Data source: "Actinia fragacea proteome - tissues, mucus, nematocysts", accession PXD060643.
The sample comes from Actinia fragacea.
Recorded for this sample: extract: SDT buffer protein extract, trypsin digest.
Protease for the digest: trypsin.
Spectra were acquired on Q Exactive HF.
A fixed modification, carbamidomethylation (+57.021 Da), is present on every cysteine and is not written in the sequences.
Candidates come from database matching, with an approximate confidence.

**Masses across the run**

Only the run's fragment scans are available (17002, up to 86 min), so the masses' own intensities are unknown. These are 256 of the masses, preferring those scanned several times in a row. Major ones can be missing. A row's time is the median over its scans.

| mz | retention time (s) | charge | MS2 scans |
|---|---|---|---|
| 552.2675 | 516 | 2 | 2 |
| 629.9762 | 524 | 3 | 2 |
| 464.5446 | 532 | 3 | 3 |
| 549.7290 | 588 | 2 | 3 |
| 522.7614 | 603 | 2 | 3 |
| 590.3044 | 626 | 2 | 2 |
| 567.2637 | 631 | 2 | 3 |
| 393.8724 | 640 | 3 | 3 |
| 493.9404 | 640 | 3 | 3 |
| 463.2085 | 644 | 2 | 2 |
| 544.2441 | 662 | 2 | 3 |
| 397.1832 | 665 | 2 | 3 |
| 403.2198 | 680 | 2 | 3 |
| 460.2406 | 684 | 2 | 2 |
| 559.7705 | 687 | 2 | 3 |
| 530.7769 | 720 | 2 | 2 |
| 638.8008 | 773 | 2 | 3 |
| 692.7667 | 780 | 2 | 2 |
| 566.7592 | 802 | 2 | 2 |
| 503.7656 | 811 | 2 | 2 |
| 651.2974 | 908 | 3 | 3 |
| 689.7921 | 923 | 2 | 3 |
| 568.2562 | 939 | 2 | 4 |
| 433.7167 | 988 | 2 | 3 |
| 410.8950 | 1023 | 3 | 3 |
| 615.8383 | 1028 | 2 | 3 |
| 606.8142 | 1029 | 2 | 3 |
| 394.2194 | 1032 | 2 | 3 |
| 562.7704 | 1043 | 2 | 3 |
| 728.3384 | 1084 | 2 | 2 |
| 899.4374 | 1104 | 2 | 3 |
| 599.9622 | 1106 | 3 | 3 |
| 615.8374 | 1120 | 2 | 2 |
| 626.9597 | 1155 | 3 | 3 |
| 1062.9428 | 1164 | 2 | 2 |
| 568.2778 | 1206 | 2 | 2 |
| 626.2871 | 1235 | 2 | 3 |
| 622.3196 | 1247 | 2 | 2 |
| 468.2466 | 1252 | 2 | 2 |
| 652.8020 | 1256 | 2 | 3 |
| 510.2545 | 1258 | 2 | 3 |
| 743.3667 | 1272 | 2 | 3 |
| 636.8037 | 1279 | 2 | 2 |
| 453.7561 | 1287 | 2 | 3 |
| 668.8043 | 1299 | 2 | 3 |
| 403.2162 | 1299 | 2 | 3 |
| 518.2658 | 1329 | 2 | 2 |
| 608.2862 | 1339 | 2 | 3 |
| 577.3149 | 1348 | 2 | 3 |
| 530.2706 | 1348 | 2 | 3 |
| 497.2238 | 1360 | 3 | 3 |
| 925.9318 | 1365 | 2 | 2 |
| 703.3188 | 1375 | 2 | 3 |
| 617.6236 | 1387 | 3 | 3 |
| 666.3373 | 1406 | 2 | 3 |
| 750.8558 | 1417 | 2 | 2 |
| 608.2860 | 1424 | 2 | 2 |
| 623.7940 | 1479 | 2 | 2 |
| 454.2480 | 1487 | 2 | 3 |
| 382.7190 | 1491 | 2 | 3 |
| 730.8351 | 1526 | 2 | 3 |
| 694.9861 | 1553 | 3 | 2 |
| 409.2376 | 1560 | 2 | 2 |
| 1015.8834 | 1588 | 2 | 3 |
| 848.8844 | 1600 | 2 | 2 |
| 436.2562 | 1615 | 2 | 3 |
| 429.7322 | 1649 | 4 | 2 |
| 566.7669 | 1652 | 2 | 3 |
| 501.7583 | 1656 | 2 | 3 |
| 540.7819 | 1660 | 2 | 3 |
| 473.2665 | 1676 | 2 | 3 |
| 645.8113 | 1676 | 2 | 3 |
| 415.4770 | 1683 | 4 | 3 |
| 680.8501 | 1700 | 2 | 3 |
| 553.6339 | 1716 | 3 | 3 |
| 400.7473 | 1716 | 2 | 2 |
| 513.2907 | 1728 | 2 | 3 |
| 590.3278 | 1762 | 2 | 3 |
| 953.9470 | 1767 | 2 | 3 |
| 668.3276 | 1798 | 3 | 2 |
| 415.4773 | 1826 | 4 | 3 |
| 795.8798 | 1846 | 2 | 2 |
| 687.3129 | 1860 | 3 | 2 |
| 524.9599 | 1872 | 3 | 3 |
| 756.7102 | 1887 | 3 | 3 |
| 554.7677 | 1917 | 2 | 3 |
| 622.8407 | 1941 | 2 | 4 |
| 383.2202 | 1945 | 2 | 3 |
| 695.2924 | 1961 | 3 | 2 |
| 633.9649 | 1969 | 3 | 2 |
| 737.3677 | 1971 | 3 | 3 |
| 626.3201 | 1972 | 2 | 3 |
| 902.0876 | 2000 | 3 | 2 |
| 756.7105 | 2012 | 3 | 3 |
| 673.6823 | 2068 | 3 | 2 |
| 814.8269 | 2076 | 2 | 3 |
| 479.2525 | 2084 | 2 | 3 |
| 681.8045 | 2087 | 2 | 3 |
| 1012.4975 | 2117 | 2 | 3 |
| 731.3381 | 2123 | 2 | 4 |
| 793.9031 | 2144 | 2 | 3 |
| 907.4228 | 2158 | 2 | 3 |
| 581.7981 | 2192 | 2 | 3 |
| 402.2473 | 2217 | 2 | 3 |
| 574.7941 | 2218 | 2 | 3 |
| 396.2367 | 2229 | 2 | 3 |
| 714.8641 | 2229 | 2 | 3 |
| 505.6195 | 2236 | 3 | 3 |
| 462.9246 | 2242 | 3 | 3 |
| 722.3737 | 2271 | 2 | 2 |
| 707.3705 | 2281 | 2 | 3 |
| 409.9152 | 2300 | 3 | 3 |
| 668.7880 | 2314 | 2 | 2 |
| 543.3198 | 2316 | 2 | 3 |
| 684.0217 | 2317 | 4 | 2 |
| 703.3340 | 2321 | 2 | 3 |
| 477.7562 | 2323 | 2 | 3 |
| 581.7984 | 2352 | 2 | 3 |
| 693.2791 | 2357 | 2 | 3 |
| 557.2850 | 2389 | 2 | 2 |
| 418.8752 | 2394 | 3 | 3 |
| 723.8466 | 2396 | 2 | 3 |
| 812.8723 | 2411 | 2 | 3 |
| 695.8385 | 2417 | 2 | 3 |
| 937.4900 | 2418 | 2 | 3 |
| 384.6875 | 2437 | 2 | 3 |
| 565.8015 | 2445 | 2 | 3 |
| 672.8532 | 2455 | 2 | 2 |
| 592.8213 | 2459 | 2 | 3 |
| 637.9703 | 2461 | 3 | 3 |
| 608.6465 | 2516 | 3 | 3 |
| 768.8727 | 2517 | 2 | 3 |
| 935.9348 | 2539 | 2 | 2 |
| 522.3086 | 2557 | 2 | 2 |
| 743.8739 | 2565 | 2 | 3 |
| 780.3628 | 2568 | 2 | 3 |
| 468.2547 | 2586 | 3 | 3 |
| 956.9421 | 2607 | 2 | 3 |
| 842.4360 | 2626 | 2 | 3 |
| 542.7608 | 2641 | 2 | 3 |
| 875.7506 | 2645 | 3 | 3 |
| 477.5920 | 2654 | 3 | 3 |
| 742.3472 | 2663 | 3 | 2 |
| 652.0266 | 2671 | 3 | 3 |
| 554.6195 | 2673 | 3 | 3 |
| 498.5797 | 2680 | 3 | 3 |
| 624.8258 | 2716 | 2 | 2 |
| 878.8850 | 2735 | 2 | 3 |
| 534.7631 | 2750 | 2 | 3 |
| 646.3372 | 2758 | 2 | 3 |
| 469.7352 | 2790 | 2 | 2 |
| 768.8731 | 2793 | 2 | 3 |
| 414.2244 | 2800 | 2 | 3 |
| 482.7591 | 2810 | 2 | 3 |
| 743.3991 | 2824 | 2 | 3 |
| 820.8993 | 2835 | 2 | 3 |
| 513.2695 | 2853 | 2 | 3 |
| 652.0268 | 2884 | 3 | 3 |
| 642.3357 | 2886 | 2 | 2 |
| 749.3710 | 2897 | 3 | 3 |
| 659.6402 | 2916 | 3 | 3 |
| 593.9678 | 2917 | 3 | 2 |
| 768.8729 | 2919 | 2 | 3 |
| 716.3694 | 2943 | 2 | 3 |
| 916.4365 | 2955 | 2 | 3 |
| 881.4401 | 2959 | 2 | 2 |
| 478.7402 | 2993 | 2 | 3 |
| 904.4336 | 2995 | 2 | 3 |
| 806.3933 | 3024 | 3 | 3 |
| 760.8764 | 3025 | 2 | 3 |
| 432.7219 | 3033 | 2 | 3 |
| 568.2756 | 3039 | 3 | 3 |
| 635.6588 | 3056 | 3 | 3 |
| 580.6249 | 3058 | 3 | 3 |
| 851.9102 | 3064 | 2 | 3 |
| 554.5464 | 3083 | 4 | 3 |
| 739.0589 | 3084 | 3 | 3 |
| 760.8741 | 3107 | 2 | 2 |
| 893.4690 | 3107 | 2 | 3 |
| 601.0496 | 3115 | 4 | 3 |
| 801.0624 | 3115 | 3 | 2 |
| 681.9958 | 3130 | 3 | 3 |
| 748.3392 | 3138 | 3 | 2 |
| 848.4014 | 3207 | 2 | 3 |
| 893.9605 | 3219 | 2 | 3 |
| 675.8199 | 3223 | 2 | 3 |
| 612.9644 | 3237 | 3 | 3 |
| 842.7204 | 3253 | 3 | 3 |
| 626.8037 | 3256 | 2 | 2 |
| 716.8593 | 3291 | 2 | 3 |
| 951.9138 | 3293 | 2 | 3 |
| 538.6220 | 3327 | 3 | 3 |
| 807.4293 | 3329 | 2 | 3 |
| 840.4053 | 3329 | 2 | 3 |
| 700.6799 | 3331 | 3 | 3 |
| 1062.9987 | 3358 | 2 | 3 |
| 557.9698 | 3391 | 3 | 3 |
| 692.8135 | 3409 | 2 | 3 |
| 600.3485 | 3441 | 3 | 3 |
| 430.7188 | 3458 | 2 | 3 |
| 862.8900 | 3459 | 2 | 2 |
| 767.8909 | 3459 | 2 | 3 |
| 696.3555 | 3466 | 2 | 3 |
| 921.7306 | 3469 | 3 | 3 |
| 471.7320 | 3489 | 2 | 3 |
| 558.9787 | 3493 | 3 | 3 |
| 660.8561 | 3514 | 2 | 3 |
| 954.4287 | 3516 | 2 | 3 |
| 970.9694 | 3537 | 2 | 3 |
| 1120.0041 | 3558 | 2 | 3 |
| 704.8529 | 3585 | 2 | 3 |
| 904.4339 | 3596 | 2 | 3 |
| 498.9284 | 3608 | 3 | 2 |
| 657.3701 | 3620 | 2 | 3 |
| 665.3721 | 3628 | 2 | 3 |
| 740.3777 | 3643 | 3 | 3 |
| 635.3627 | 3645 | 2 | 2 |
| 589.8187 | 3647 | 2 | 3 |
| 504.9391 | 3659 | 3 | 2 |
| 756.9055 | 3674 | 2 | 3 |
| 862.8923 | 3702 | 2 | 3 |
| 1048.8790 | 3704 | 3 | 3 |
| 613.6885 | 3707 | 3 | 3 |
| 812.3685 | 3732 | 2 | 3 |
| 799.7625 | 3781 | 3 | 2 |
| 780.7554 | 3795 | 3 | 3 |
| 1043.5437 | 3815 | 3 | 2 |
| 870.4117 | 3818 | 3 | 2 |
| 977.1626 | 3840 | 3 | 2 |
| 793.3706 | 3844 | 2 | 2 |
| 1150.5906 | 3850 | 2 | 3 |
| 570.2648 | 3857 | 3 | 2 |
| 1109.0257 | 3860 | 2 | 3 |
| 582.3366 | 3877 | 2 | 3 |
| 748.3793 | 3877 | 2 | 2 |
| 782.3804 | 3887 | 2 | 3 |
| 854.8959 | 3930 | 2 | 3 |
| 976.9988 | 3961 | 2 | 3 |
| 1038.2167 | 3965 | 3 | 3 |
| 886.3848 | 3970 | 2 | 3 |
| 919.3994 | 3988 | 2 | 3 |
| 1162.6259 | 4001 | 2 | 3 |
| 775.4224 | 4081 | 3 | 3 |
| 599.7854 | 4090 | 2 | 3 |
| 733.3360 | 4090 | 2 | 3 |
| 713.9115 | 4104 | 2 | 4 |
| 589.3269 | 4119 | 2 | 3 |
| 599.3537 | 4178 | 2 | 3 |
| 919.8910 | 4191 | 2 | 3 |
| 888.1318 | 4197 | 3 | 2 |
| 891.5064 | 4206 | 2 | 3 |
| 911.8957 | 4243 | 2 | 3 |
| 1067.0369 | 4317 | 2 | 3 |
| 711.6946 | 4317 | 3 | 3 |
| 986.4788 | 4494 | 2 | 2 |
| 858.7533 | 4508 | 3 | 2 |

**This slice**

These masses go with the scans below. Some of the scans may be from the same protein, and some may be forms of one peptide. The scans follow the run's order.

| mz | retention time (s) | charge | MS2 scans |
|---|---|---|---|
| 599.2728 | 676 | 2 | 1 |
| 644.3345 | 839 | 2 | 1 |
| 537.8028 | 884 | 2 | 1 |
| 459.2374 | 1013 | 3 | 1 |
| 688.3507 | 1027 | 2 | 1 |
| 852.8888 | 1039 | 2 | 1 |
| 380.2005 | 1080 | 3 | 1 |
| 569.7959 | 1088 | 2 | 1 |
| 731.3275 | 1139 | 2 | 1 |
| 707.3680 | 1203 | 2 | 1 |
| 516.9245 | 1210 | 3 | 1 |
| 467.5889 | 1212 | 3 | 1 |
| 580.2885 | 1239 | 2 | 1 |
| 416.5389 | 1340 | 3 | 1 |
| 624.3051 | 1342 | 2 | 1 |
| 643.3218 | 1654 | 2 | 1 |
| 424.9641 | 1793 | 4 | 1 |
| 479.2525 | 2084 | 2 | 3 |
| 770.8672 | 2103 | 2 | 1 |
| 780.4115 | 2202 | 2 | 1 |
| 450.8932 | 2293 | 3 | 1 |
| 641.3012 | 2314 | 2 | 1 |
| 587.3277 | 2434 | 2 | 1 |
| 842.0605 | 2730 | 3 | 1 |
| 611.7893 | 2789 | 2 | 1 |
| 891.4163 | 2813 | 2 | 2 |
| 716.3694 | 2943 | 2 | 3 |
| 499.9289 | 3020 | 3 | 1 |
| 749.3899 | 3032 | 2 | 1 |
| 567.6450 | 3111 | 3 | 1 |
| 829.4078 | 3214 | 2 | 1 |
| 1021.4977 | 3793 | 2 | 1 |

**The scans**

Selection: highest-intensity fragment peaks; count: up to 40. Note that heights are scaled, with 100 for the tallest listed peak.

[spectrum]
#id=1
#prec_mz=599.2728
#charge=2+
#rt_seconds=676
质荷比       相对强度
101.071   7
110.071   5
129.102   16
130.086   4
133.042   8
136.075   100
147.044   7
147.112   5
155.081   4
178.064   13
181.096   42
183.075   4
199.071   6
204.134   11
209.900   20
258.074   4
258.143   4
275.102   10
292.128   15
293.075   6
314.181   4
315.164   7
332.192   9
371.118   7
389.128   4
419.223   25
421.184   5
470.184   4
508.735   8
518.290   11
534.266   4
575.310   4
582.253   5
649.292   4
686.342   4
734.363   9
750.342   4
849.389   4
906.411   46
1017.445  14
Plausible peptides:
#1 YQGDSEVSQGK, 99%
Protein: GRIP and coiled-coil domain-containing protein 2-like (LOC116301995, A0A6P8IJG5, Actinia tenebrosa)
Ion assignments: 101.071 Q immonium, 129.102 y1-H2O, 130.086 y1-NH3, 136.075 Y immonium, 147.112 y1, 204.134 y2, 275.102 b2-NH3, 292.128 b2, 314.181 y3-H2O, 315.164 y3-NH3, 332.192 y3, 389.128 internal GDSE, 419.223 y4, 508.735 y10-H2O^2, 518.290 y5, 734.363 y7, 849.389 y8, 906.411 y9, 1017.445 y10-NH3

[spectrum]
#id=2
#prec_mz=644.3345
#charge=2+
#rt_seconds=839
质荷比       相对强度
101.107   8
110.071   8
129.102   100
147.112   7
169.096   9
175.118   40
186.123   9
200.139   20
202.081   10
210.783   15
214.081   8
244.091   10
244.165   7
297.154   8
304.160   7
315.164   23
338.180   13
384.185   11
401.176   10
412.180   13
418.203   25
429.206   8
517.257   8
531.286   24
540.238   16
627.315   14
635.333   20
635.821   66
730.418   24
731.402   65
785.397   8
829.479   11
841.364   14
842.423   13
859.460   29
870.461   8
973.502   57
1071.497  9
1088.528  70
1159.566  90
Plausible peptides:
#1 KADNQSLINER, 99%
Protein: GRIP and coiled-coil domain-containing protein 2-like (LOC116301995, A0A6P8IJG5, Actinia tenebrosa)
Ion assignments: 101.107 a1, 175.118 y1, 200.139 b2, 244.091 internal NE, 297.154 b3-H2O, 304.160 y2, 315.164 b3, 401.176 y3-NH3, 412.180 b4-NH3, 418.203 y3, 429.206 b4, 531.286 y4, 540.238 b5-NH3, 635.333 precursor-H2O^2, 635.821 precursor-NH3^2, 731.402 y6, 859.460 y7, 870.461 b8, 973.502 y8, 1071.497 y9-NH3, 1088.528 y9, 1159.566 y10

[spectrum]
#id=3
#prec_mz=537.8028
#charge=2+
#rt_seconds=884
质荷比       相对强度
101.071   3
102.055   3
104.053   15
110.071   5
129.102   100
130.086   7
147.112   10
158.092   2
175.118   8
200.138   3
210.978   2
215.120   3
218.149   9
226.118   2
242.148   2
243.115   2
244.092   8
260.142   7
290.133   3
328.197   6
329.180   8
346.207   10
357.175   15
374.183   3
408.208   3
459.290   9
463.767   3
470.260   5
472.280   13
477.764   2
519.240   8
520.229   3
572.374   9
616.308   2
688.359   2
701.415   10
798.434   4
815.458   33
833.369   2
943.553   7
Plausible peptides:
#1 MKNELIQAK, 99%
Protein: GRIP and coiled-coil domain-containing protein 2-like (LOC116301995, A0A6P8IJG5, Actinia tenebrosa)
Ion assignments: 101.071 Q immonium, 102.055 E immonium, 104.053 M immonium, 129.102 y1-H2O, 130.086 y1-NH3, 147.112 y1, 200.138 y2-H2O, 218.149 y2, 242.148 internal IQ, 243.115 b2-NH3, 244.092 internal NE, 260.142 b2, 328.197 y3-H2O, 329.180 y3-NH3, 346.207 y3, 357.175 internal NEL, 374.183 b3, 459.290 y4, 463.767 y8-NH3^2, 470.260 internal NELI, 472.280 y8^2, 572.374 y5, 616.308 b5, 701.415 y6, 798.434 y7-NH3, 815.458 y7, 943.553 y8

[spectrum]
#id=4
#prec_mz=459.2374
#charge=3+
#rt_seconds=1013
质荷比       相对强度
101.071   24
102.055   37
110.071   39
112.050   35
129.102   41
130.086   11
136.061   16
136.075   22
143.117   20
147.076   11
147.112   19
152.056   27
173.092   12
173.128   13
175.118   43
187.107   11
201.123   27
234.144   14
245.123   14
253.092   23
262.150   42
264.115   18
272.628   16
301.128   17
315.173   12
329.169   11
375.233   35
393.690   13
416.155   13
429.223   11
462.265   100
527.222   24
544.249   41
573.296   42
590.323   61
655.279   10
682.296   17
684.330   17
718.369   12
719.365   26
Plausible peptides:
#1 KYHDLEQSLSR, 99%
Protein: GRIP and coiled-coil domain-containing protein 2-like (LOC116301995, A0A6P8IJG5, Actinia tenebrosa)
Ion assignments: 101.071 Q immonium, 102.055 E immonium, 110.071 H immonium, 136.075 Y immonium, 173.128 internal SL-CO, 175.118 y1, 201.123 internal SL, 245.123 y2-NH3, 253.092 internal HD, 262.150 y2, 264.115 b4-NH3^2, 272.628 b4^2, 301.128 internal YH, 329.169 b5^2, 375.233 y3, 393.690 b6^2, 416.155 internal YHD, 429.223 b3, 462.265 y4, 527.222 b4-NH3, 544.249 b4, 573.296 y5-NH3, 590.323 y5, 719.365 y6

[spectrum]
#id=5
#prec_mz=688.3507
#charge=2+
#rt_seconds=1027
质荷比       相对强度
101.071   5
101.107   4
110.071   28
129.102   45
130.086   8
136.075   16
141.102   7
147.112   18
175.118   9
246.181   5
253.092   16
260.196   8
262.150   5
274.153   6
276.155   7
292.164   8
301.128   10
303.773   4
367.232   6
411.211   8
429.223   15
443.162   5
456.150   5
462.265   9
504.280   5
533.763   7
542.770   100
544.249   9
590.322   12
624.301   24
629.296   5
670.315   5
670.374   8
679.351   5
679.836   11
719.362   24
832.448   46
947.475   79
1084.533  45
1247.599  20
The same neutral mass as scan 4, in a different charge state and at about the same time. Recurring here: that scan's b3, b4, y1, y2, y4, y5 and y6.
Plausible peptides:
#1 KYHDLEQSLSR, 99%
Protein: GRIP and coiled-coil domain-containing protein 2-like (LOC116301995, A0A6P8IJG5, Actinia tenebrosa)
Ion assignments: 101.071 Q immonium, 101.107 a1, 110.071 H immonium, 136.075 Y immonium, 175.118 y1, 253.092 internal HD, 262.150 y2, 274.153 b2-H2O, 292.164 b2, 301.128 internal YH, 411.211 b3-H2O, 429.223 b3, 462.265 y4, 533.763 y9-H2O^2, 542.770 y9^2, 544.249 b4, 590.322 y5, 624.301 y10^2, 679.836 precursor-NH3^2, 719.362 y6, 832.448 y7, 947.475 y8, 1084.533 y9, 1247.599 y10

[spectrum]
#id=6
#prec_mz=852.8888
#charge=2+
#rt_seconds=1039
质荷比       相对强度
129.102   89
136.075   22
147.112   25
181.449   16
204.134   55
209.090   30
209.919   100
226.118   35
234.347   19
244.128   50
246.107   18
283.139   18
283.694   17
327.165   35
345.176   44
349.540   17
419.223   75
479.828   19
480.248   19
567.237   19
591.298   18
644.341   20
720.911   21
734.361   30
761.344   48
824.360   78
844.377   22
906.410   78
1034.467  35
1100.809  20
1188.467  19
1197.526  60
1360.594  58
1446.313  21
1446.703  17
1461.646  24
Compared with scan 1, the neutral mass is about 507.23 Da heavier. The peaks in common include scan 1's y1, y2, y4, y7 and y9.
Plausible peptides:
#1 DKTYYQGDSEVSQGK, 99%
Protein: GRIP and coiled-coil domain-containing protein 2-like (LOC116301995, A0A6P8IJG5, Actinia tenebrosa)
Ion assignments: 129.102 y1-H2O, 136.075 Y immonium, 147.112 y1, 204.134 y2, 226.118 b2-H2O, 244.128 b2, 327.165 b3-H2O, 345.176 b3, 419.223 y4, 734.361 y7, 844.377 precursor-NH3^2, 906.410 y9, 1034.467 y10, 1197.526 y11, 1360.594 y12, 1461.646 y13

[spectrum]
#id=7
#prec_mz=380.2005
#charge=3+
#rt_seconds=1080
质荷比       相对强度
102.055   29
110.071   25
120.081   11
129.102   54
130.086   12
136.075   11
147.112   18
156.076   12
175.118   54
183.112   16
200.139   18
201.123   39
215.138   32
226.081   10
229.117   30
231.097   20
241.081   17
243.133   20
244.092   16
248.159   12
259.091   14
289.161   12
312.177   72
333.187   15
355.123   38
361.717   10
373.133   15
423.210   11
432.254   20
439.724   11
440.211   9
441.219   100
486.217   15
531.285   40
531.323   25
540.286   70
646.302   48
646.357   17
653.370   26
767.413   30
Plausible peptides:
#1 IEENLVEHR, 99%
Protein: GRIP and coiled-coil domain-containing protein 2-like (LOC116301995, A0A6P8IJG5, Actinia tenebrosa)
Ion assignments: 102.055 E immonium, 110.071 H immonium, 175.118 y1, 201.123 internal VE-CO, 215.138 a2, 226.081 internal EN-H2O, 229.117 internal VE, 231.097 internal EE-CO, 241.081 internal EE-H2O, 243.133 b2, 244.092 internal EN, 259.091 internal EE, 312.177 y2, 355.123 internal EEN-H2O, 373.133 internal EEN, 423.210 y3-H2O, 439.724 y7-H2O^2, 441.219 y3, 486.217 b4, 540.286 y4, 653.370 y5, 767.413 y6

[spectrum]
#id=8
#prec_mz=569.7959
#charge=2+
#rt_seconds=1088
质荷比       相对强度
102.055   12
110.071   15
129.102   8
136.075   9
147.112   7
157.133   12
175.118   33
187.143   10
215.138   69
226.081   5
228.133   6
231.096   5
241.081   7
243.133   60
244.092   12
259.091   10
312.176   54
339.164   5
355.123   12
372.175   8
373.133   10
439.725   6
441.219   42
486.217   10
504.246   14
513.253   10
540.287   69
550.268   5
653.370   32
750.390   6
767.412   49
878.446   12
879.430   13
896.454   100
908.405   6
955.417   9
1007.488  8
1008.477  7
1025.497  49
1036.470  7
The same neutral mass as scan 7, at another charge and at about the same time. Recurring here: scan 7's b2, b4, y1, y2, y3, y4, y5 and y6.
Plausible peptides:
#1 IEENLVEHR, 99%
Protein: GRIP and coiled-coil domain-containing protein 2-like (LOC116301995, A0A6P8IJG5, Actinia tenebrosa)
Ion assignments: 102.055 E immonium, 110.071 H immonium, 175.118 y1, 215.138 a2, 226.081 internal EN-H2O, 228.133 internal NL, 231.096 internal EE-CO, 241.081 internal EE-H2O, 243.133 b2, 244.092 internal EN, 259.091 internal EE, 312.176 y2, 355.123 internal EEN-H2O, 372.175 b3, 373.133 internal EEN, 439.725 y7-H2O^2, 441.219 y3, 486.217 b4, 504.246 y8-H2O^2, 513.253 y8^2, 540.287 y4, 653.370 y5, 750.390 y6-NH3, 767.412 y6, 878.446 y7-H2O, 879.430 y7-NH3, 896.454 y7, 1007.488 y8-H2O, 1008.477 y8-NH3, 1025.497 y8

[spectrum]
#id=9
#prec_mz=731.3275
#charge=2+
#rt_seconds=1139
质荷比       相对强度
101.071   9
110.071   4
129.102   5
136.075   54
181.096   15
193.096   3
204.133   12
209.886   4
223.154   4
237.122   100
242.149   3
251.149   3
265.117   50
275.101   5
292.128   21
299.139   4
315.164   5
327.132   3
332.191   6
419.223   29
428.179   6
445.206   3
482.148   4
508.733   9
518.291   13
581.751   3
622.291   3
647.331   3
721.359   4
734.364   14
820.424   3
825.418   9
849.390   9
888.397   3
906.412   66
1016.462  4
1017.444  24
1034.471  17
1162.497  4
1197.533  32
Compared with scan 6, this peptide measures about 243.12 Da lighter. Recurring here: that scan's y2, y4, y7, y9, y10 and y11.
Plausible peptides:
#1 TYYQGDSEVSQGK, 99%
Protein: GRIP and coiled-coil domain-containing protein 2-like (LOC116301995, A0A6P8IJG5, Actinia tenebrosa)
Ion assignments: 101.071 Q immonium, 129.102 y1-H2O, 136.075 Y immonium, 204.133 y2, 237.122 a2, 265.117 b2, 292.128 internal YQ, 299.139 internal YY-CO, 315.164 y3-NH3, 327.132 internal YY, 332.191 y3, 419.223 y4, 428.179 b3, 508.733 y10-H2O^2, 518.291 y5, 647.331 y6, 734.364 y7, 849.390 y8, 888.397 y9-H2O, 906.412 y9, 1016.462 y10-H2O, 1017.444 y10-NH3, 1034.471 y10, 1197.533 y11

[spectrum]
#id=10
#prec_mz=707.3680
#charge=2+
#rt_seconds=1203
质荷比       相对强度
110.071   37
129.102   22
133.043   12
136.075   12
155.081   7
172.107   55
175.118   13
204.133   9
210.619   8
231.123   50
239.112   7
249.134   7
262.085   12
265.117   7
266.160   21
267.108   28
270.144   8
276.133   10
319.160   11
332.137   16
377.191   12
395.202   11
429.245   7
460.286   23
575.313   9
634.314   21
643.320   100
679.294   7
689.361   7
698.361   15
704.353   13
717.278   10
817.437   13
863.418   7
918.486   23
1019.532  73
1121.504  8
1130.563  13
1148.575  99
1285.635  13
Plausible peptides:
#1 KHETTIEDLTAR, 99%
Protein: GRIP and coiled-coil domain-containing protein 2-like (LOC116301995, A0A6P8IJG5, Actinia tenebrosa)
Ion assignments: 110.071 H immonium, 175.118 y1, 239.112 internal HE-CO, 249.134 b2-NH3, 266.160 b2, 267.108 internal HE, 377.191 b3-H2O, 395.202 b3, 460.286 y4, 575.313 y5, 634.314 y11-H2O^2, 643.320 y11^2, 698.361 precursor-H2O^2, 704.353 y6, 817.437 y7, 918.486 y8, 1019.532 y9, 1130.563 y10-H2O, 1148.575 y10, 1285.635 y11

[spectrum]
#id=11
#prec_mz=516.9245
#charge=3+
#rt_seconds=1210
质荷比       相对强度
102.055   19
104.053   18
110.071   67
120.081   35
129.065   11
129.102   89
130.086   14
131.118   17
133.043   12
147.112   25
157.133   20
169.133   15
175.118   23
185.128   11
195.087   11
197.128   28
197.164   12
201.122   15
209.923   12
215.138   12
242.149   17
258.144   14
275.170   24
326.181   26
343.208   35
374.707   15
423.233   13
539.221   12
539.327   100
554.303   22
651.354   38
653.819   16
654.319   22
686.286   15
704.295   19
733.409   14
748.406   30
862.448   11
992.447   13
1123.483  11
Plausible peptides:
#1 IQALMEESEKDQK, 90%
Protein: GRIP and coiled-coil domain-containing protein 2-like (LOC116301995, A0A6P8IJG5, Actinia tenebrosa)
Ion assignments: 102.055 E immonium, 104.053 M immonium, 129.102 y1-H2O, 130.086 y1-NH3, 147.112 y1, 242.149 b2, 258.144 y2-NH3, 275.170 y2, 992.447 y8, 1123.483 y9

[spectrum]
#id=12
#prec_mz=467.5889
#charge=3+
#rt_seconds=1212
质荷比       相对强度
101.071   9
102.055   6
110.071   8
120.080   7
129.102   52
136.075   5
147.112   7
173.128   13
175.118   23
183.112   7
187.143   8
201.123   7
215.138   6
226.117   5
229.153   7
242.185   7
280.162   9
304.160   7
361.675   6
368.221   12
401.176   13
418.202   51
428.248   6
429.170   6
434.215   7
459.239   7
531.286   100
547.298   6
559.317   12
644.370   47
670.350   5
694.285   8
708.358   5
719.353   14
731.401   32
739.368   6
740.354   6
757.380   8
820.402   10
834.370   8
Against scan 2, this peptide measures about 113.09 Da heavier. The peaks in common include scan 2's y1, y2, y3, y4 and y6. Moved by the same mass: that scan's b3 to 428.248 (b4 here).
Plausible peptides:
#1 LKADNQSLINER, 98%
Protein: GRIP and coiled-coil domain-containing protein 2-like (LOC116301995, A0A6P8IJG5, Actinia tenebrosa)
Ion assignments: 101.071 Q immonium, 102.055 E immonium, 173.128 internal SL-CO, 175.118 y1, 183.112 internal SL-H2O, 201.123 internal SL, 242.185 b2, 304.160 y2, 401.176 y3-NH3, 418.202 y3, 428.248 b4, 429.170 internal ADNQ, 531.286 y4, 644.370 y5, 670.350 b6, 731.401 y6, 739.368 b7-H2O, 740.354 b7-NH3, 757.380 b7

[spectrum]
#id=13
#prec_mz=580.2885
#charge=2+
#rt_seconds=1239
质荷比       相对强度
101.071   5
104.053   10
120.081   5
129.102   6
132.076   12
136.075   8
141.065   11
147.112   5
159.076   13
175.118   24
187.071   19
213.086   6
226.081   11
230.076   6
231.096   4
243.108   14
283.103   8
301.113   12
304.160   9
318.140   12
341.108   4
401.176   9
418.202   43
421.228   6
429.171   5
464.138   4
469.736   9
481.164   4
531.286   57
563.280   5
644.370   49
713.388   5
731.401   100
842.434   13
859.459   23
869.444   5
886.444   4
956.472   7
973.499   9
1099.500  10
Compared with scan 2, this peptide measures about 128.09 Da lighter. Recurring here: that scan's y1, y2, y3, y4, y6, y7 and y8. Moved by the same mass: scan 2's b3 to 187.071 (b2 here), b4 to 301.113 (b3 here).
Plausible peptides:
#1 ADNQSLINER, 99%
Protein: GRIP and coiled-coil domain-containing protein 2-like (LOC116301995, A0A6P8IJG5, Actinia tenebrosa)
Ion assignments: 101.071 Q immonium, 159.076 a2, 175.118 y1, 187.071 b2, 230.076 internal DN, 243.108 internal NQ, 283.103 b3-H2O, 301.113 b3, 304.160 y2, 401.176 y3-NH3, 418.202 y3, 421.228 y7-H2O^2, 429.171 b4, 531.286 y4, 644.370 y5, 713.388 y6-H2O, 731.401 y6, 842.434 y7-NH3, 859.459 y7, 956.472 y8-NH3, 973.499 y8

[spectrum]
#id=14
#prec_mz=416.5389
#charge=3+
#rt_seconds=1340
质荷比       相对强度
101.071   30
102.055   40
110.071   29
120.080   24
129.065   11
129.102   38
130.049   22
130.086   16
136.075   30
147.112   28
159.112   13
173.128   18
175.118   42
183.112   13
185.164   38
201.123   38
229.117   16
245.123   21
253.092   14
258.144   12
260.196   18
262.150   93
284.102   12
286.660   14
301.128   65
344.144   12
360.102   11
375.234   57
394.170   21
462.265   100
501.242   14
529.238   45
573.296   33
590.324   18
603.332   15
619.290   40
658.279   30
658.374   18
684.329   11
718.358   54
Compared with scan 5, the neutral mass is about 128.09 Da lighter. Shared peaks include scan 5's y1, y2, y4 and y5. Moved by the same mass: scan 5's b3 to 301.128 (b2 here).
Plausible peptides:
#1 YHDLEQSLSR, 99%
Protein: GRIP and coiled-coil domain-containing protein 2-like (LOC116301995, A0A6P8IJG5, Actinia tenebrosa)
Ion assignments: 101.071 Q immonium, 102.055 E immonium, 110.071 H immonium, 136.075 Y immonium, 173.128 internal SL-CO, 175.118 y1, 183.112 internal SL-H2O, 201.123 internal SL, 229.117 internal DL, 245.123 y2-NH3, 253.092 internal HD, 262.150 y2, 286.660 y5-H2O^2, 301.128 b2, 375.234 y3, 462.265 y4, 501.242 a4, 529.238 b4, 573.296 y5-NH3, 590.324 y5, 658.279 b5

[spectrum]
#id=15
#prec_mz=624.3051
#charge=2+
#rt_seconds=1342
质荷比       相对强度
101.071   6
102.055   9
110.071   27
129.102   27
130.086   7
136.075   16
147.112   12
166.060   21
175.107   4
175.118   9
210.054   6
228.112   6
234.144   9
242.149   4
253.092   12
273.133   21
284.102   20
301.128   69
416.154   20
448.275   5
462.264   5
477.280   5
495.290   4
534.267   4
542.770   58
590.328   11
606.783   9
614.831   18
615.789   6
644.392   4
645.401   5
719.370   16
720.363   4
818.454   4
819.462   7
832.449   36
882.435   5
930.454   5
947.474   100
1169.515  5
The same neutral mass as scan 14, at another charge and at about the same time. Shared peaks include scan 14's b2, y1, y4 and y5.
Plausible peptides:
#1 YHDLEQSLSR, 99%
Protein: GRIP and coiled-coil domain-containing protein 2-like (LOC116301995, A0A6P8IJG5, Actinia tenebrosa)
Ion assignments: 101.071 Q immonium, 102.055 E immonium, 110.071 H immonium, 136.075 Y immonium, 175.118 y1, 253.092 internal HD, 273.133 a2, 301.128 b2, 416.154 b3, 462.264 y4, 542.770 y9^2, 590.328 y5, 615.789 precursor-NH3^2, 719.370 y6, 832.449 y7, 930.454 y8-NH3, 947.474 y8

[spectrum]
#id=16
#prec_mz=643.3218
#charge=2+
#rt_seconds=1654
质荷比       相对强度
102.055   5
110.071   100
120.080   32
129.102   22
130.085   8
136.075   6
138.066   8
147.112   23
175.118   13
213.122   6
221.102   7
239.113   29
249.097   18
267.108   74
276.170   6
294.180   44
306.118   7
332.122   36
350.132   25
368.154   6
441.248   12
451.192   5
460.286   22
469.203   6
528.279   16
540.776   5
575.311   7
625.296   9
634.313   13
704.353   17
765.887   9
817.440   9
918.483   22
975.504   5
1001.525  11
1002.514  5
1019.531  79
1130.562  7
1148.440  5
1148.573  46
Compared with scan 10, the neutral mass is about 128.09 Da lighter. The peaks in common include that scan's y1, y4, y5, y6, y7, y8, y9 and y10. Shifted by that mass: that scan's b3 to 267.108 (b2 here).
Plausible peptides:
#1 HETTIEDLTAR, 99%
Protein: GRIP and coiled-coil domain-containing protein 2-like (LOC116301995, A0A6P8IJG5, Actinia tenebrosa)
Ion assignments: 102.055 E immonium, 110.071 H immonium, 175.118 y1, 239.113 a2, 249.097 b2-H2O, 267.108 b2, 368.154 b3, 451.192 b4-H2O, 460.286 y4, 469.203 b4, 575.311 y5, 634.313 precursor-H2O^2, 704.353 y6, 817.440 y7, 918.483 y8, 1001.525 y9-H2O, 1002.514 y9-NH3, 1019.531 y9, 1130.562 y10-H2O, 1148.573 y10

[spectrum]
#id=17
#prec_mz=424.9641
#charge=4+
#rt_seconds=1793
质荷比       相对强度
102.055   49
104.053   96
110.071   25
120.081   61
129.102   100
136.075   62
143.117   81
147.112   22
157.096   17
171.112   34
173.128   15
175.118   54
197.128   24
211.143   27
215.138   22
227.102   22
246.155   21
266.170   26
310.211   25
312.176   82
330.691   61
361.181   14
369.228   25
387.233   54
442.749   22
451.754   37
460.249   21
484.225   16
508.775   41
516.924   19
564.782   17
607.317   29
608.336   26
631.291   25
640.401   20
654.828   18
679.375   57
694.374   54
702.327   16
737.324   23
Plausible peptides:
#1 MKEYENEIESLRR, 99%
Protein: GRIP and coiled-coil domain-containing protein 2-like (LOC116301995, A0A6P8IJG5, Actinia tenebrosa)
Ion assignments: 102.055 E immonium, 104.053 M immonium, 136.075 Y immonium, 175.118 y1, 266.170 y4^2, 330.691 y5^2, 387.233 y6^2, 442.749 y7-H2O^2, 451.754 y7^2, 508.775 y8^2, 564.782 y9-NH3^2, 654.828 y10^2

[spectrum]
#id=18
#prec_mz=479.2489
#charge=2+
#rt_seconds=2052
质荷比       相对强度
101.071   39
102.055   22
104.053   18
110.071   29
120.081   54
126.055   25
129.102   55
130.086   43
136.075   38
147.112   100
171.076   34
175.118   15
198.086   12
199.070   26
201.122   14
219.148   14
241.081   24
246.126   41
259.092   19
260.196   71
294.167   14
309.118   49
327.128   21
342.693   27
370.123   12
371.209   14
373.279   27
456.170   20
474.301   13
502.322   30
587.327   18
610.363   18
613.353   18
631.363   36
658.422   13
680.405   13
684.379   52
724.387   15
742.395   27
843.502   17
Plausible peptides:
#1 (-17.03)-QSQEEILK, 99%
Protein: GRIP and coiled-coil domain-containing protein 2-like (LOC116301995, A0A6P8IJG5, Actinia tenebrosa)
Ion assignments: 101.071 Q immonium, 102.055 E immonium, 129.102 y1-H2O, 130.086 y1-NH3, 147.112 y1, 171.076 a2, 199.070 b2, 241.081 internal EE-H2O, 259.092 internal EE, 260.196 y2, 309.118 b3-H2O, 327.128 b3, 371.209 y6-H2O^2, 373.279 y3, 456.170 b4, 502.322 y4, 613.353 y5-H2O, 631.363 y5, 742.395 y6-NH3

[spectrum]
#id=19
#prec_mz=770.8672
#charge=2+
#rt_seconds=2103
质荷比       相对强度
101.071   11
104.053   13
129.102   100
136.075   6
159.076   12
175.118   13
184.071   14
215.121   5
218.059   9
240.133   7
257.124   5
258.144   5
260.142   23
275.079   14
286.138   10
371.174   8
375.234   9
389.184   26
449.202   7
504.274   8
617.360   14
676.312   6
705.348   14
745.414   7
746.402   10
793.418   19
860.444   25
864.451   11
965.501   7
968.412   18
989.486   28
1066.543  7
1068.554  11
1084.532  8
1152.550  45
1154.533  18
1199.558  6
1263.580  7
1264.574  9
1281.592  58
Plausible peptides:
#1 MKEYENEIESLR, 99%
Protein: GRIP and coiled-coil domain-containing protein 2-like (LOC116301995, A0A6P8IJG5, Actinia tenebrosa)
Ion assignments: 104.053 M immonium, 136.075 Y immonium, 175.118 y1, 240.133 internal KE-H2O, 258.144 internal KE, 260.142 b2, 371.174 b3-H2O, 375.234 y3, 389.184 b3, 504.274 y4, 617.360 y5, 705.348 y11^2, 746.402 y6, 860.444 y7, 989.486 y8, 1152.550 y9, 1263.580 y10-H2O, 1264.574 y10-NH3, 1281.592 y10

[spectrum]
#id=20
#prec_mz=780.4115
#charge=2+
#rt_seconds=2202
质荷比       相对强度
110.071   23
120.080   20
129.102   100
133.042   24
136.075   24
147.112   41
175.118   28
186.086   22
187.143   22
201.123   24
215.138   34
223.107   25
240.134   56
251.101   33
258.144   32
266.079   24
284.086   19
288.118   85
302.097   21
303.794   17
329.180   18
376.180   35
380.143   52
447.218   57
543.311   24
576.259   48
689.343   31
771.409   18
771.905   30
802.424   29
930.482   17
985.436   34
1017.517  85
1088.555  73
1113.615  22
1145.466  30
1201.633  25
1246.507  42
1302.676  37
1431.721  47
Plausible peptides:
#1 KETLASQLLEANDK, 90%
Protein: GRIP and coiled-coil domain-containing protein 2-like (LOC116301995, A0A6P8IJG5, Actinia tenebrosa)
Ion assignments: 129.102 y1-H2O, 147.112 y1, 186.086 internal AN, 187.143 internal TL-CO, 215.138 internal TL, 240.134 b2-H2O, 258.144 b2, 329.180 internal SQL, 376.180 y3, 447.218 y4, 543.311 b5, 576.259 y5, 689.343 y6, 771.409 precursor-H2O^2, 771.905 precursor-NH3^2, 802.424 y7, 930.482 y8, 1017.517 y9, 1088.555 y10, 1113.615 b10, 1201.633 y11, 1302.676 y12, 1431.721 y13

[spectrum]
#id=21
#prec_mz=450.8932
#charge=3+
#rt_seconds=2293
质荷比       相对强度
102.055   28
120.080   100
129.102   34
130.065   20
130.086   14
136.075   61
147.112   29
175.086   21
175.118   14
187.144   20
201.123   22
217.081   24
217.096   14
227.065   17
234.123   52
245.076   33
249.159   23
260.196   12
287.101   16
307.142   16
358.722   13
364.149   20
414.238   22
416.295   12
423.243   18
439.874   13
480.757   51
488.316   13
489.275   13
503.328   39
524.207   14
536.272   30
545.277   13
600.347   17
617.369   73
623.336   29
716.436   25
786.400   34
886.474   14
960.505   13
Plausible peptides:
#1 NFEDEVNSLRK, 98%
Protein: GRIP and coiled-coil domain-containing protein 2-like (LOC116301995, A0A6P8IJG5, Actinia tenebrosa)
Ion assignments: 102.055 E immonium, 120.080 F immonium, 129.102 y1-H2O, 130.086 y1-NH3, 147.112 y1, 201.123 internal SL, 217.081 internal ED-CO, 227.065 internal ED-H2O, 234.123 a2, 245.076 internal ED, 358.722 y6^2, 414.238 y7-H2O^2, 416.295 y3, 423.243 y7^2, 480.757 y8^2, 503.328 y4, 536.272 y9-H2O^2, 545.277 y9^2, 600.347 y5-NH3, 617.369 y5, 716.436 y6, 960.505 y8

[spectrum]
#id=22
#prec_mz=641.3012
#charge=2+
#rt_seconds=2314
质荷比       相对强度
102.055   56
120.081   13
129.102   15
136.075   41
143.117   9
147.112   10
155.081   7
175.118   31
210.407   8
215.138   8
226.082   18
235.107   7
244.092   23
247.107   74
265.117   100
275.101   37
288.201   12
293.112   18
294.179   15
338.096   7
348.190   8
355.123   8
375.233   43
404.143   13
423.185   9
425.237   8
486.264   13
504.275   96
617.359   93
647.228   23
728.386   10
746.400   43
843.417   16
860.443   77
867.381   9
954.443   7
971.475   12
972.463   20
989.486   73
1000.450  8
Compared with scan 19, this peptide measures about 259.13 Da lighter. Recurring here: that scan's y1, y3, y4, y5, y6, y7 and y8.
Plausible peptides:
#1 EYENEIESLR, 99%
Protein: GRIP and coiled-coil domain-containing protein 2-like (LOC116301995, A0A6P8IJG5, Actinia tenebrosa)
Ion assignments: 102.055 a1, 136.075 Y immonium, 175.118 y1, 226.082 internal EN-H2O, 244.092 internal EN, 265.117 a2, 275.101 b2-H2O, 288.201 y2, 293.112 b2, 375.233 y3, 404.143 b3-H2O, 486.264 y4-H2O, 504.275 y4, 617.359 y5, 647.228 b5-H2O, 728.386 y6-H2O, 746.400 y6, 843.417 y7-NH3, 860.443 y7, 971.475 y8-H2O, 972.463 y8-NH3, 989.486 y8

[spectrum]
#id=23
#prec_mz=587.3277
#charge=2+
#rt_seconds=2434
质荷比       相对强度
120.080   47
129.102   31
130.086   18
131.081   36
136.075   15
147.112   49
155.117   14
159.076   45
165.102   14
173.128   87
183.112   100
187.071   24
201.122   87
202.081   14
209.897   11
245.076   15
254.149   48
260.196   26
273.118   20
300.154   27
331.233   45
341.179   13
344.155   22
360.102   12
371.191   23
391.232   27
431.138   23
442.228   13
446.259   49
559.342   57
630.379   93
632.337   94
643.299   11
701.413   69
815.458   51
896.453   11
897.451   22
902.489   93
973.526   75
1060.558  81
Plausible peptides:
#1 LSASNAALDALK, 99%
Protein: GRIP and coiled-coil domain-containing protein 2-like (LOC116301995, A0A6P8IJG5, Actinia tenebrosa)
Ion assignments: 129.102 y1-H2O, 130.086 y1-NH3, 131.081 internal SA-CO, 147.112 y1, 159.076 internal SA, 173.128 a2, 183.112 b2-H2O, 187.071 internal DA, 201.122 b2, 202.081 internal SN, 254.149 b3-H2O, 260.196 y2, 273.118 internal ASN, 300.154 internal ALD, 331.233 y3, 341.179 b4-H2O, 344.155 internal ASNA, 371.191 internal AALD, 446.259 y4, 559.342 y5, 630.379 y6, 701.413 y7, 815.458 y8, 902.489 y9, 973.526 y10, 1060.558 y11

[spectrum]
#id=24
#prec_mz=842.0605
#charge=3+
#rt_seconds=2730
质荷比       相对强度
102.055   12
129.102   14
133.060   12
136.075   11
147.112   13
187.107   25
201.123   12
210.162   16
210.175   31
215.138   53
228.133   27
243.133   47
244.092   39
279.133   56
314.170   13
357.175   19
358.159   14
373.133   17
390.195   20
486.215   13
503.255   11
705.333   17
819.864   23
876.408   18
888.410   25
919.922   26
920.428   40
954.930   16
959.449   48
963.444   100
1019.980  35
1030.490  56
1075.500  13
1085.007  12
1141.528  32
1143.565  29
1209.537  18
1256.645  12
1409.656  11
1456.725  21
Plausible peptides:
#1 LEDQLSSLNDSLNYQREENEK, 90%
Protein: GRIP and coiled-coil domain-containing protein 2-like (LOC116301995, A0A6P8IJG5, Actinia tenebrosa)
Ion assignments: 102.055 E immonium, 129.102 y1-H2O, 136.075 Y immonium, 147.112 y1, 201.123 internal LS, 215.138 a2, 228.133 internal LN, 243.133 b2, 244.092 internal DQ, 357.175 internal DQL, 358.159 b3, 373.133 internal EDQ, 390.195 y3, 486.215 b4, 705.333 y11^2, 819.864 y13^2, 876.408 y14^2, 919.922 y15^2, 920.428 y15^2 isotope, 954.930 y16-NH3^2, 963.444 y16^2, 1019.980 y17^2, 1075.500 y18-NH3^2, 1141.528 y19^2, 1209.537 y9, 1409.656 y11

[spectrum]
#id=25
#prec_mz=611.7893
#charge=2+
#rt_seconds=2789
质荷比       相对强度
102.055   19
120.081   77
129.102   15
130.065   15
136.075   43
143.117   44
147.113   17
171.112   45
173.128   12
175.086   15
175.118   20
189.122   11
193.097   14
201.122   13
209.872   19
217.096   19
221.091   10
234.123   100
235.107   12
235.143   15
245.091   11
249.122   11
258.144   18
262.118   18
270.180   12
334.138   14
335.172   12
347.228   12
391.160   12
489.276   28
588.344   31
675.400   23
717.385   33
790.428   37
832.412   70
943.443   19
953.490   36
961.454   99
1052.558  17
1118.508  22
Relative to scan 21, this peptide measures about 128.09 Da lighter. Shifted by that mass: scan 21's y5 to 489.276 (y4 here), y6 to 588.344 (y5 here), y8 to 832.412 (y7 here).
Plausible peptides:
#1 NFEDEVNSLR, 99%
Protein: GRIP and coiled-coil domain-containing protein 2-like (LOC116301995, A0A6P8IJG5, Actinia tenebrosa)
Ion assignments: 102.055 E immonium, 120.081 F immonium, 173.128 internal SL-CO, 175.118 y1, 201.122 internal SL, 234.123 a2, 245.091 b2-NH3, 262.118 b2, 391.160 b3, 489.276 y4, 588.344 y5, 717.385 y6, 832.412 y7, 943.443 y8-H2O, 961.454 y8
Probable second peptide in the scan: GIVYDTGGLSIK [z=2] - 147.113 y1, 171.112 b2, 270.180 b3, 347.228 y3, 675.400 y7, 790.428 y8, 953.490 y9, 1052.558 y10

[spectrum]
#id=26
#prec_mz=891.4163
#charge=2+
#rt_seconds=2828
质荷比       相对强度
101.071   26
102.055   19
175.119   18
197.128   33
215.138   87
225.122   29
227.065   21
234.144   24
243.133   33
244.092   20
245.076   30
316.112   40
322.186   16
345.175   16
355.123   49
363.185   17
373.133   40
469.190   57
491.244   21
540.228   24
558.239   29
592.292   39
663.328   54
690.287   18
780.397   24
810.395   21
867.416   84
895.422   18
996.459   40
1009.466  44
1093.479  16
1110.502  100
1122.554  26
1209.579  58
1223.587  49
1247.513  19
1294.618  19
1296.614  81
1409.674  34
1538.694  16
Plausible peptides:
#1 EDQLSSLNDSLNYQR, 99%
Protein: GRIP and coiled-coil domain-containing protein 2-like (LOC116301995, A0A6P8IJG5, Actinia tenebrosa)
Ion assignments: 101.071 Q immonium, 102.055 a1, 175.119 y1, 227.065 b2-H2O, 245.076 b2, 355.123 b3-H2O, 373.133 b3, 469.190 b4-NH3, 780.397 y6, 895.422 y7, 1009.466 y8, 1122.554 y9, 1209.579 y10, 1296.614 y11

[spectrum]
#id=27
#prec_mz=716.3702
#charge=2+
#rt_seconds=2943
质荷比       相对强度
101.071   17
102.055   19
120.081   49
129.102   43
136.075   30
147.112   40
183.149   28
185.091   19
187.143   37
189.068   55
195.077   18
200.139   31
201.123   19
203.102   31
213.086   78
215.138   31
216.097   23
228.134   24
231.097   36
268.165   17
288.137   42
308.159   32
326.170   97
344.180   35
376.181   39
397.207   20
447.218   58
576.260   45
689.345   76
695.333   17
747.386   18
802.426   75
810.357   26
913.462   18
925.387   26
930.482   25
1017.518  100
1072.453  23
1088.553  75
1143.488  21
Against scan 20, the neutral mass is about 128.08 Da lighter. Shared peaks include that scan's y3, y4, y5, y6, y7, y8, y9 and y10.
Plausible peptides:
#1 ETLASQLLEANDK, 99%
Protein: GRIP and coiled-coil domain-containing protein 2-like (LOC116301995, A0A6P8IJG5, Actinia tenebrosa)
Ion assignments: 101.071 Q immonium, 102.055 a1, 129.102 y1-H2O, 147.112 y1, 187.143 internal TL-CO, 203.102 a2, 213.086 b2-H2O, 215.138 internal TL, 216.097 internal SQ, 231.097 b2, 326.170 b3-H2O, 344.180 b3, 376.181 y3, 397.207 b4-H2O, 447.218 y4, 576.260 y5, 689.345 y6, 802.426 y7, 913.462 y8-NH3, 930.482 y8, 1017.518 y9, 1088.553 y10

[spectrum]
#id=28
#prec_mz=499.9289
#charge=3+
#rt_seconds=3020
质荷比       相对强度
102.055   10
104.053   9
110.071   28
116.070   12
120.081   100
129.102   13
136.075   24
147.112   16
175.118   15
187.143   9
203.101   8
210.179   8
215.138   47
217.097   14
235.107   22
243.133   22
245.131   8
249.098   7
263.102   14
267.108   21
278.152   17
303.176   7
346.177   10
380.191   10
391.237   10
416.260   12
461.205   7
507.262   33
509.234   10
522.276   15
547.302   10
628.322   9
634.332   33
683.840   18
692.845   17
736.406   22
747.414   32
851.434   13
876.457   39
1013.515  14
Plausible peptides:
#1 IELEHELSMLQR, 99%
Protein: GRIP and coiled-coil domain-containing protein 2-like (LOC116301995, A0A6P8IJG5, Actinia tenebrosa)
Ion assignments: 102.055 E immonium, 104.053 M immonium, 110.071 H immonium, 175.118 y1, 215.138 a2, 243.133 b2, 245.131 internal ML, 249.098 internal EH-H2O, 267.108 internal EH, 303.176 y2, 380.191 internal LEH, 416.260 y3, 461.205 internal ELSM, 507.262 y8^2, 509.234 internal ELEH, 547.302 y4, 628.322 y10^2, 634.332 y5, 683.840 y11-H2O^2, 692.845 y11^2, 747.414 y6, 876.457 y7, 1013.515 y8

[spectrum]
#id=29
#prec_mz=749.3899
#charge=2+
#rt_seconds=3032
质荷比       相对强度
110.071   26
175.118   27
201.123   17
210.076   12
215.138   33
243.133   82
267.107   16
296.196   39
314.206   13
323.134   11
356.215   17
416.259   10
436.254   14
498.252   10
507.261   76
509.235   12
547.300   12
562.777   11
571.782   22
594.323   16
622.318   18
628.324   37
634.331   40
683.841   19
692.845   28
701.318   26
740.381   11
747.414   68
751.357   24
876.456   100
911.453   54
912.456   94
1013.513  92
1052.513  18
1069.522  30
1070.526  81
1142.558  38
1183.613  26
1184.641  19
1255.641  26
The same neutral mass as scan 28, at another charge and at about the same time. Recurring here: that scan's y4, y5, y6, y7, y8, y8^2, y10^2 and y11^2.
Plausible peptides:
#1 IELEHELSMLQR, 99%
Protein: GRIP and coiled-coil domain-containing protein 2-like (LOC116301995, A0A6P8IJG5, Actinia tenebrosa)
Ion assignments: 110.071 H immonium, 175.118 y1, 201.123 internal LS, 215.138 a2, 243.133 b2, 267.107 internal EH, 356.215 b3, 416.259 y3, 498.252 y8-H2O^2, 507.261 y8^2, 509.235 internal ELEH, 547.300 y4, 562.777 y9-H2O^2, 571.782 y9^2, 594.323 a5, 622.318 b5, 628.324 y10^2, 634.331 y5, 683.841 y11-H2O^2, 692.845 y11^2, 740.381 precursor-H2O^2, 747.414 y6, 751.357 b6, 876.456 y7, 1013.513 y8, 1142.558 y9, 1255.641 y10

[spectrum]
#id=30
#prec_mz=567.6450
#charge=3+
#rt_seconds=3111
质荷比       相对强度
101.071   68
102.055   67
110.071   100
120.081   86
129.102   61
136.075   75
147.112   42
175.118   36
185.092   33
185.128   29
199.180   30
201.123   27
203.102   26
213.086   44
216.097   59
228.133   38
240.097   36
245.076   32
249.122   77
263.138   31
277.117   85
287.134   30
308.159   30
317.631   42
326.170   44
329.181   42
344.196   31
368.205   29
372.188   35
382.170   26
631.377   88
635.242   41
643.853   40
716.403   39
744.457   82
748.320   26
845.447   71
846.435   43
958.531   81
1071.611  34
Against scan 27, the neutral mass is about 269.19 Da heavier. Moved by the same mass: scan 27's y4 to 716.403 (y6 here), y5 to 845.447 (y7 here), y6 to 958.531 (y8 here), y7 to 1071.611 (y9 here).
Plausible peptides:
#1 ETLASQLLEANDKLR, 90%
Protein: GRIP and coiled-coil domain-containing protein 2-like (LOC116301995, A0A6P8IJG5, Actinia tenebrosa)
Ion assignments: 101.071 Q immonium, 102.055 a1, 175.118 y1, 203.102 a2, 213.086 b2-H2O, 287.134 internal ASQ, 326.170 b3-H2O, 329.181 internal SQL, 643.853 y11^2, 716.403 y6, 845.447 y7, 958.531 y8, 1071.611 y9

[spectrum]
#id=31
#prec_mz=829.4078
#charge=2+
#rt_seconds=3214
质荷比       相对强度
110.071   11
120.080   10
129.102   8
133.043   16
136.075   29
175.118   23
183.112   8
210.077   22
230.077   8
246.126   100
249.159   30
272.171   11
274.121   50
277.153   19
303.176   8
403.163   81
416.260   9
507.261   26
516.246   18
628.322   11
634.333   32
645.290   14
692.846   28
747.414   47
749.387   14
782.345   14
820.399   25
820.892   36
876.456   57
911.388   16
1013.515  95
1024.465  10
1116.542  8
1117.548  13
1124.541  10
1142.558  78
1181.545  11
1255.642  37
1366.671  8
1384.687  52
Against scan 29, the neutral mass is about 160.04 Da heavier. Recurring here: that scan's y6, y7, y8, y8^2, y9, y10, y10^2 and y11^2. Shifted by that mass: that scan's b2 to 403.163 (b3 here), b3 to 516.246 (b4 here), b5 to 782.345 (b6 here), b6 to 911.388 (b7 here).
Plausible peptides:
#1 CIELEHELSMLQR, 99%
Protein: GRIP and coiled-coil domain-containing protein 2-like (LOC116301995, A0A6P8IJG5, Actinia tenebrosa)
Ion assignments: 110.071 H immonium, 133.043 a1, 175.118 y1, 246.126 a2, 274.121 b2, 303.176 y2, 403.163 b3, 416.260 y3, 507.261 y8^2, 516.246 b4, 628.322 y10^2, 634.333 y5, 645.290 b5, 692.846 y11^2, 747.414 y6, 749.387 y12^2, 782.345 b6, 820.399 precursor-H2O^2, 820.892 precursor-NH3^2, 876.456 y7, 911.388 b7, 1013.515 y8, 1024.465 b8, 1124.541 y9-H2O, 1142.558 y9, 1255.642 y10, 1366.671 y11-H2O, 1384.687 y11

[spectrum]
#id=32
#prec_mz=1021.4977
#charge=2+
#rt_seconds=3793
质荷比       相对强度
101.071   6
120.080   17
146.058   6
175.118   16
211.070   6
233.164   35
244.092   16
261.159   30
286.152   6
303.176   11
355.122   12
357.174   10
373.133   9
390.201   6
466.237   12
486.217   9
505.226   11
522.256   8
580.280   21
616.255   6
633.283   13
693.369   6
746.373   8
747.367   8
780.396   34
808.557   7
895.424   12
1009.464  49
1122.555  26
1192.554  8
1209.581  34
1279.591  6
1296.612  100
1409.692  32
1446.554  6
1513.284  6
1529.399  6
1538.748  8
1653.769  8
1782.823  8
Compared with scan 26, the neutral mass is about 260.16 Da heavier. Shared peaks include that scan's y1, y6, y7, y8, y9, y10 and y11. Shifted by that mass: that scan's b2 to 505.226 (b4 here), b3 to 633.283 (b5 here).
Plausible peptides:
#1 FLEDQLSSLNDSLNYQR, 99%
Protein: GRIP and coiled-coil domain-containing protein 2-like (LOC116301995, A0A6P8IJG5, Actinia tenebrosa)
Ion assignments: 101.071 Q immonium, 120.080 F immonium, 175.118 y1, 233.164 a2, 244.092 internal DQ, 261.159 b2, 286.152 y2-NH3, 303.176 y2, 355.122 internal EDQ-H2O, 357.174 internal DQL, 373.133 internal EDQ, 390.201 b3, 466.237 y3, 486.217 internal LEDQ, 505.226 b4, 580.280 y4, 616.255 b5-NH3, 633.283 b5, 693.369 y5, 746.373 b6, 780.396 y6, 895.424 y7, 1009.464 y8, 1122.555 y9, 1192.554 y10-NH3, 1209.581 y10, 1279.591 y11-NH3, 1296.612 y11, 1409.692 y12

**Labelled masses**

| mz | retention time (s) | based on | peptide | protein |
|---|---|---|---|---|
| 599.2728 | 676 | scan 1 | YQGDSEVSQGK | GRIP and coiled-coil domain-containing protein 2-like (A0A6P8IJG5) |
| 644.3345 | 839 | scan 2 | KADNQSLINER | GRIP and coiled-coil domain-containing protein 2-like (A0A6P8IJG5) |
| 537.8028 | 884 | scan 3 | MKNELIQAK | GRIP and coiled-coil domain-containing protein 2-like (A0A6P8IJG5) |
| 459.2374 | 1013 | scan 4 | KYHDLEQSLSR | GRIP and coiled-coil domain-containing protein 2-like (A0A6P8IJG5) |
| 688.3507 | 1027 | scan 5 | KYHDLEQSLSR | GRIP and coiled-coil domain-containing protein 2-like (A0A6P8IJG5) |
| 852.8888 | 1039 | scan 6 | DKTYYQGDSEVSQGK | GRIP and coiled-coil domain-containing protein 2-like (A0A6P8IJG5) |
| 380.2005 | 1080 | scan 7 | IEENLVEHR | GRIP and coiled-coil domain-containing protein 2-like (A0A6P8IJG5) |
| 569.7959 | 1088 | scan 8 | IEENLVEHR | GRIP and coiled-coil domain-containing protein 2-like (A0A6P8IJG5) |
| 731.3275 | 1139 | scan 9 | TYYQGDSEVSQGK | GRIP and coiled-coil domain-containing protein 2-like (A0A6P8IJG5) |
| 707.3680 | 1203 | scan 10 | KHETTIEDLTAR | GRIP and coiled-coil domain-containing protein 2-like (A0A6P8IJG5) |
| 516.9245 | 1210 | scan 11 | IQALMEESEKDQK | GRIP and coiled-coil domain-containing protein 2-like (A0A6P8IJG5) |
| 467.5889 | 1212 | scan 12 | LKADNQSLINER | GRIP and coiled-coil domain-containing protein 2-like (A0A6P8IJG5) |
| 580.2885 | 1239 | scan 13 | ADNQSLINER | GRIP and coiled-coil domain-containing protein 2-like (A0A6P8IJG5) |
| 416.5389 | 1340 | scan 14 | YHDLEQSLSR | GRIP and coiled-coil domain-containing protein 2-like (A0A6P8IJG5) |
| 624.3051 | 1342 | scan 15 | YHDLEQSLSR | GRIP and coiled-coil domain-containing protein 2-like (A0A6P8IJG5) |
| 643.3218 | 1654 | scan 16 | HETTIEDLTAR | GRIP and coiled-coil domain-containing protein 2-like (A0A6P8IJG5) |
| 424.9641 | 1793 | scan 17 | MKEYENEIESLRR | GRIP and coiled-coil domain-containing protein 2-like (A0A6P8IJG5) |
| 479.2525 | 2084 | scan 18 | (-17.03)-QSQEEILK | GRIP and coiled-coil domain-containing protein 2-like (A0A6P8IJG5) |
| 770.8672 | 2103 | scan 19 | MKEYENEIESLR | GRIP and coiled-coil domain-containing protein 2-like (A0A6P8IJG5) |
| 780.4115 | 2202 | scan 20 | KETLASQLLEANDK | GRIP and coiled-coil domain-containing protein 2-like (A0A6P8IJG5) |
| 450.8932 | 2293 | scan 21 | NFEDEVNSLRK | GRIP and coiled-coil domain-containing protein 2-like (A0A6P8IJG5) |
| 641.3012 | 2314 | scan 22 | EYENEIESLR | GRIP and coiled-coil domain-containing protein 2-like (A0A6P8IJG5) |
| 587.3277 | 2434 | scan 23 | LSASNAALDALK | GRIP and coiled-coil domain-containing protein 2-like (A0A6P8IJG5) |
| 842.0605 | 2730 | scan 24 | LEDQLSSLNDSLNYQREENEK | GRIP and coiled-coil domain-containing protein 2-like (A0A6P8IJG5) |
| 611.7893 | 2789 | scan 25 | NFEDEVNSLR | GRIP and coiled-coil domain-containing protein 2-like (A0A6P8IJG5) |
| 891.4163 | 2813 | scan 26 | EDQLSSLNDSLNYQR | GRIP and coiled-coil domain-containing protein 2-like (A0A6P8IJG5) |
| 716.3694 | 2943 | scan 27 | ETLASQLLEANDK | GRIP and coiled-coil domain-containing protein 2-like (A0A6P8IJG5) |
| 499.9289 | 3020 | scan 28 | IELEHELSMLQR | GRIP and coiled-coil domain-containing protein 2-like (A0A6P8IJG5) |
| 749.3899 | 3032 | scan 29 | IELEHELSMLQR | GRIP and coiled-coil domain-containing protein 2-like (A0A6P8IJG5) |
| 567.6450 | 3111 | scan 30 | ETLASQLLEANDKLR | GRIP and coiled-coil domain-containing protein 2-like (A0A6P8IJG5) |
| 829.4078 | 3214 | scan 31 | CIELEHELSMLQR | GRIP and coiled-coil domain-containing protein 2-like (A0A6P8IJG5) |
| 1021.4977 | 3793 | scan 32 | FLEDQLSSLNDSLNYQR | GRIP and coiled-coil domain-containing protein 2-like (A0A6P8IJG5) |

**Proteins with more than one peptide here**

- Scans 1, 2, 3, 4, 5, 6, 7, 8, 9, 10, 11, 12, 13, 14, 15, 16, 17, 18, 19, 20, 21, 22, 23, 24, 25, 26, 27, 28, 29, 30, 31 and 32: 28 peptides of GRIP and coiled-coil domain-containing protein 2-like (LOC116301995, A0A6P8IJG5, Actinia tenebrosa). These scans cover residues 803-818, 847-871, 873-884, 942-956, 960-968, 1001-1011, 1112-1135, 1184-1200, 1226-1247, 1269-1280 and 1343-1355 of its 2836 residues.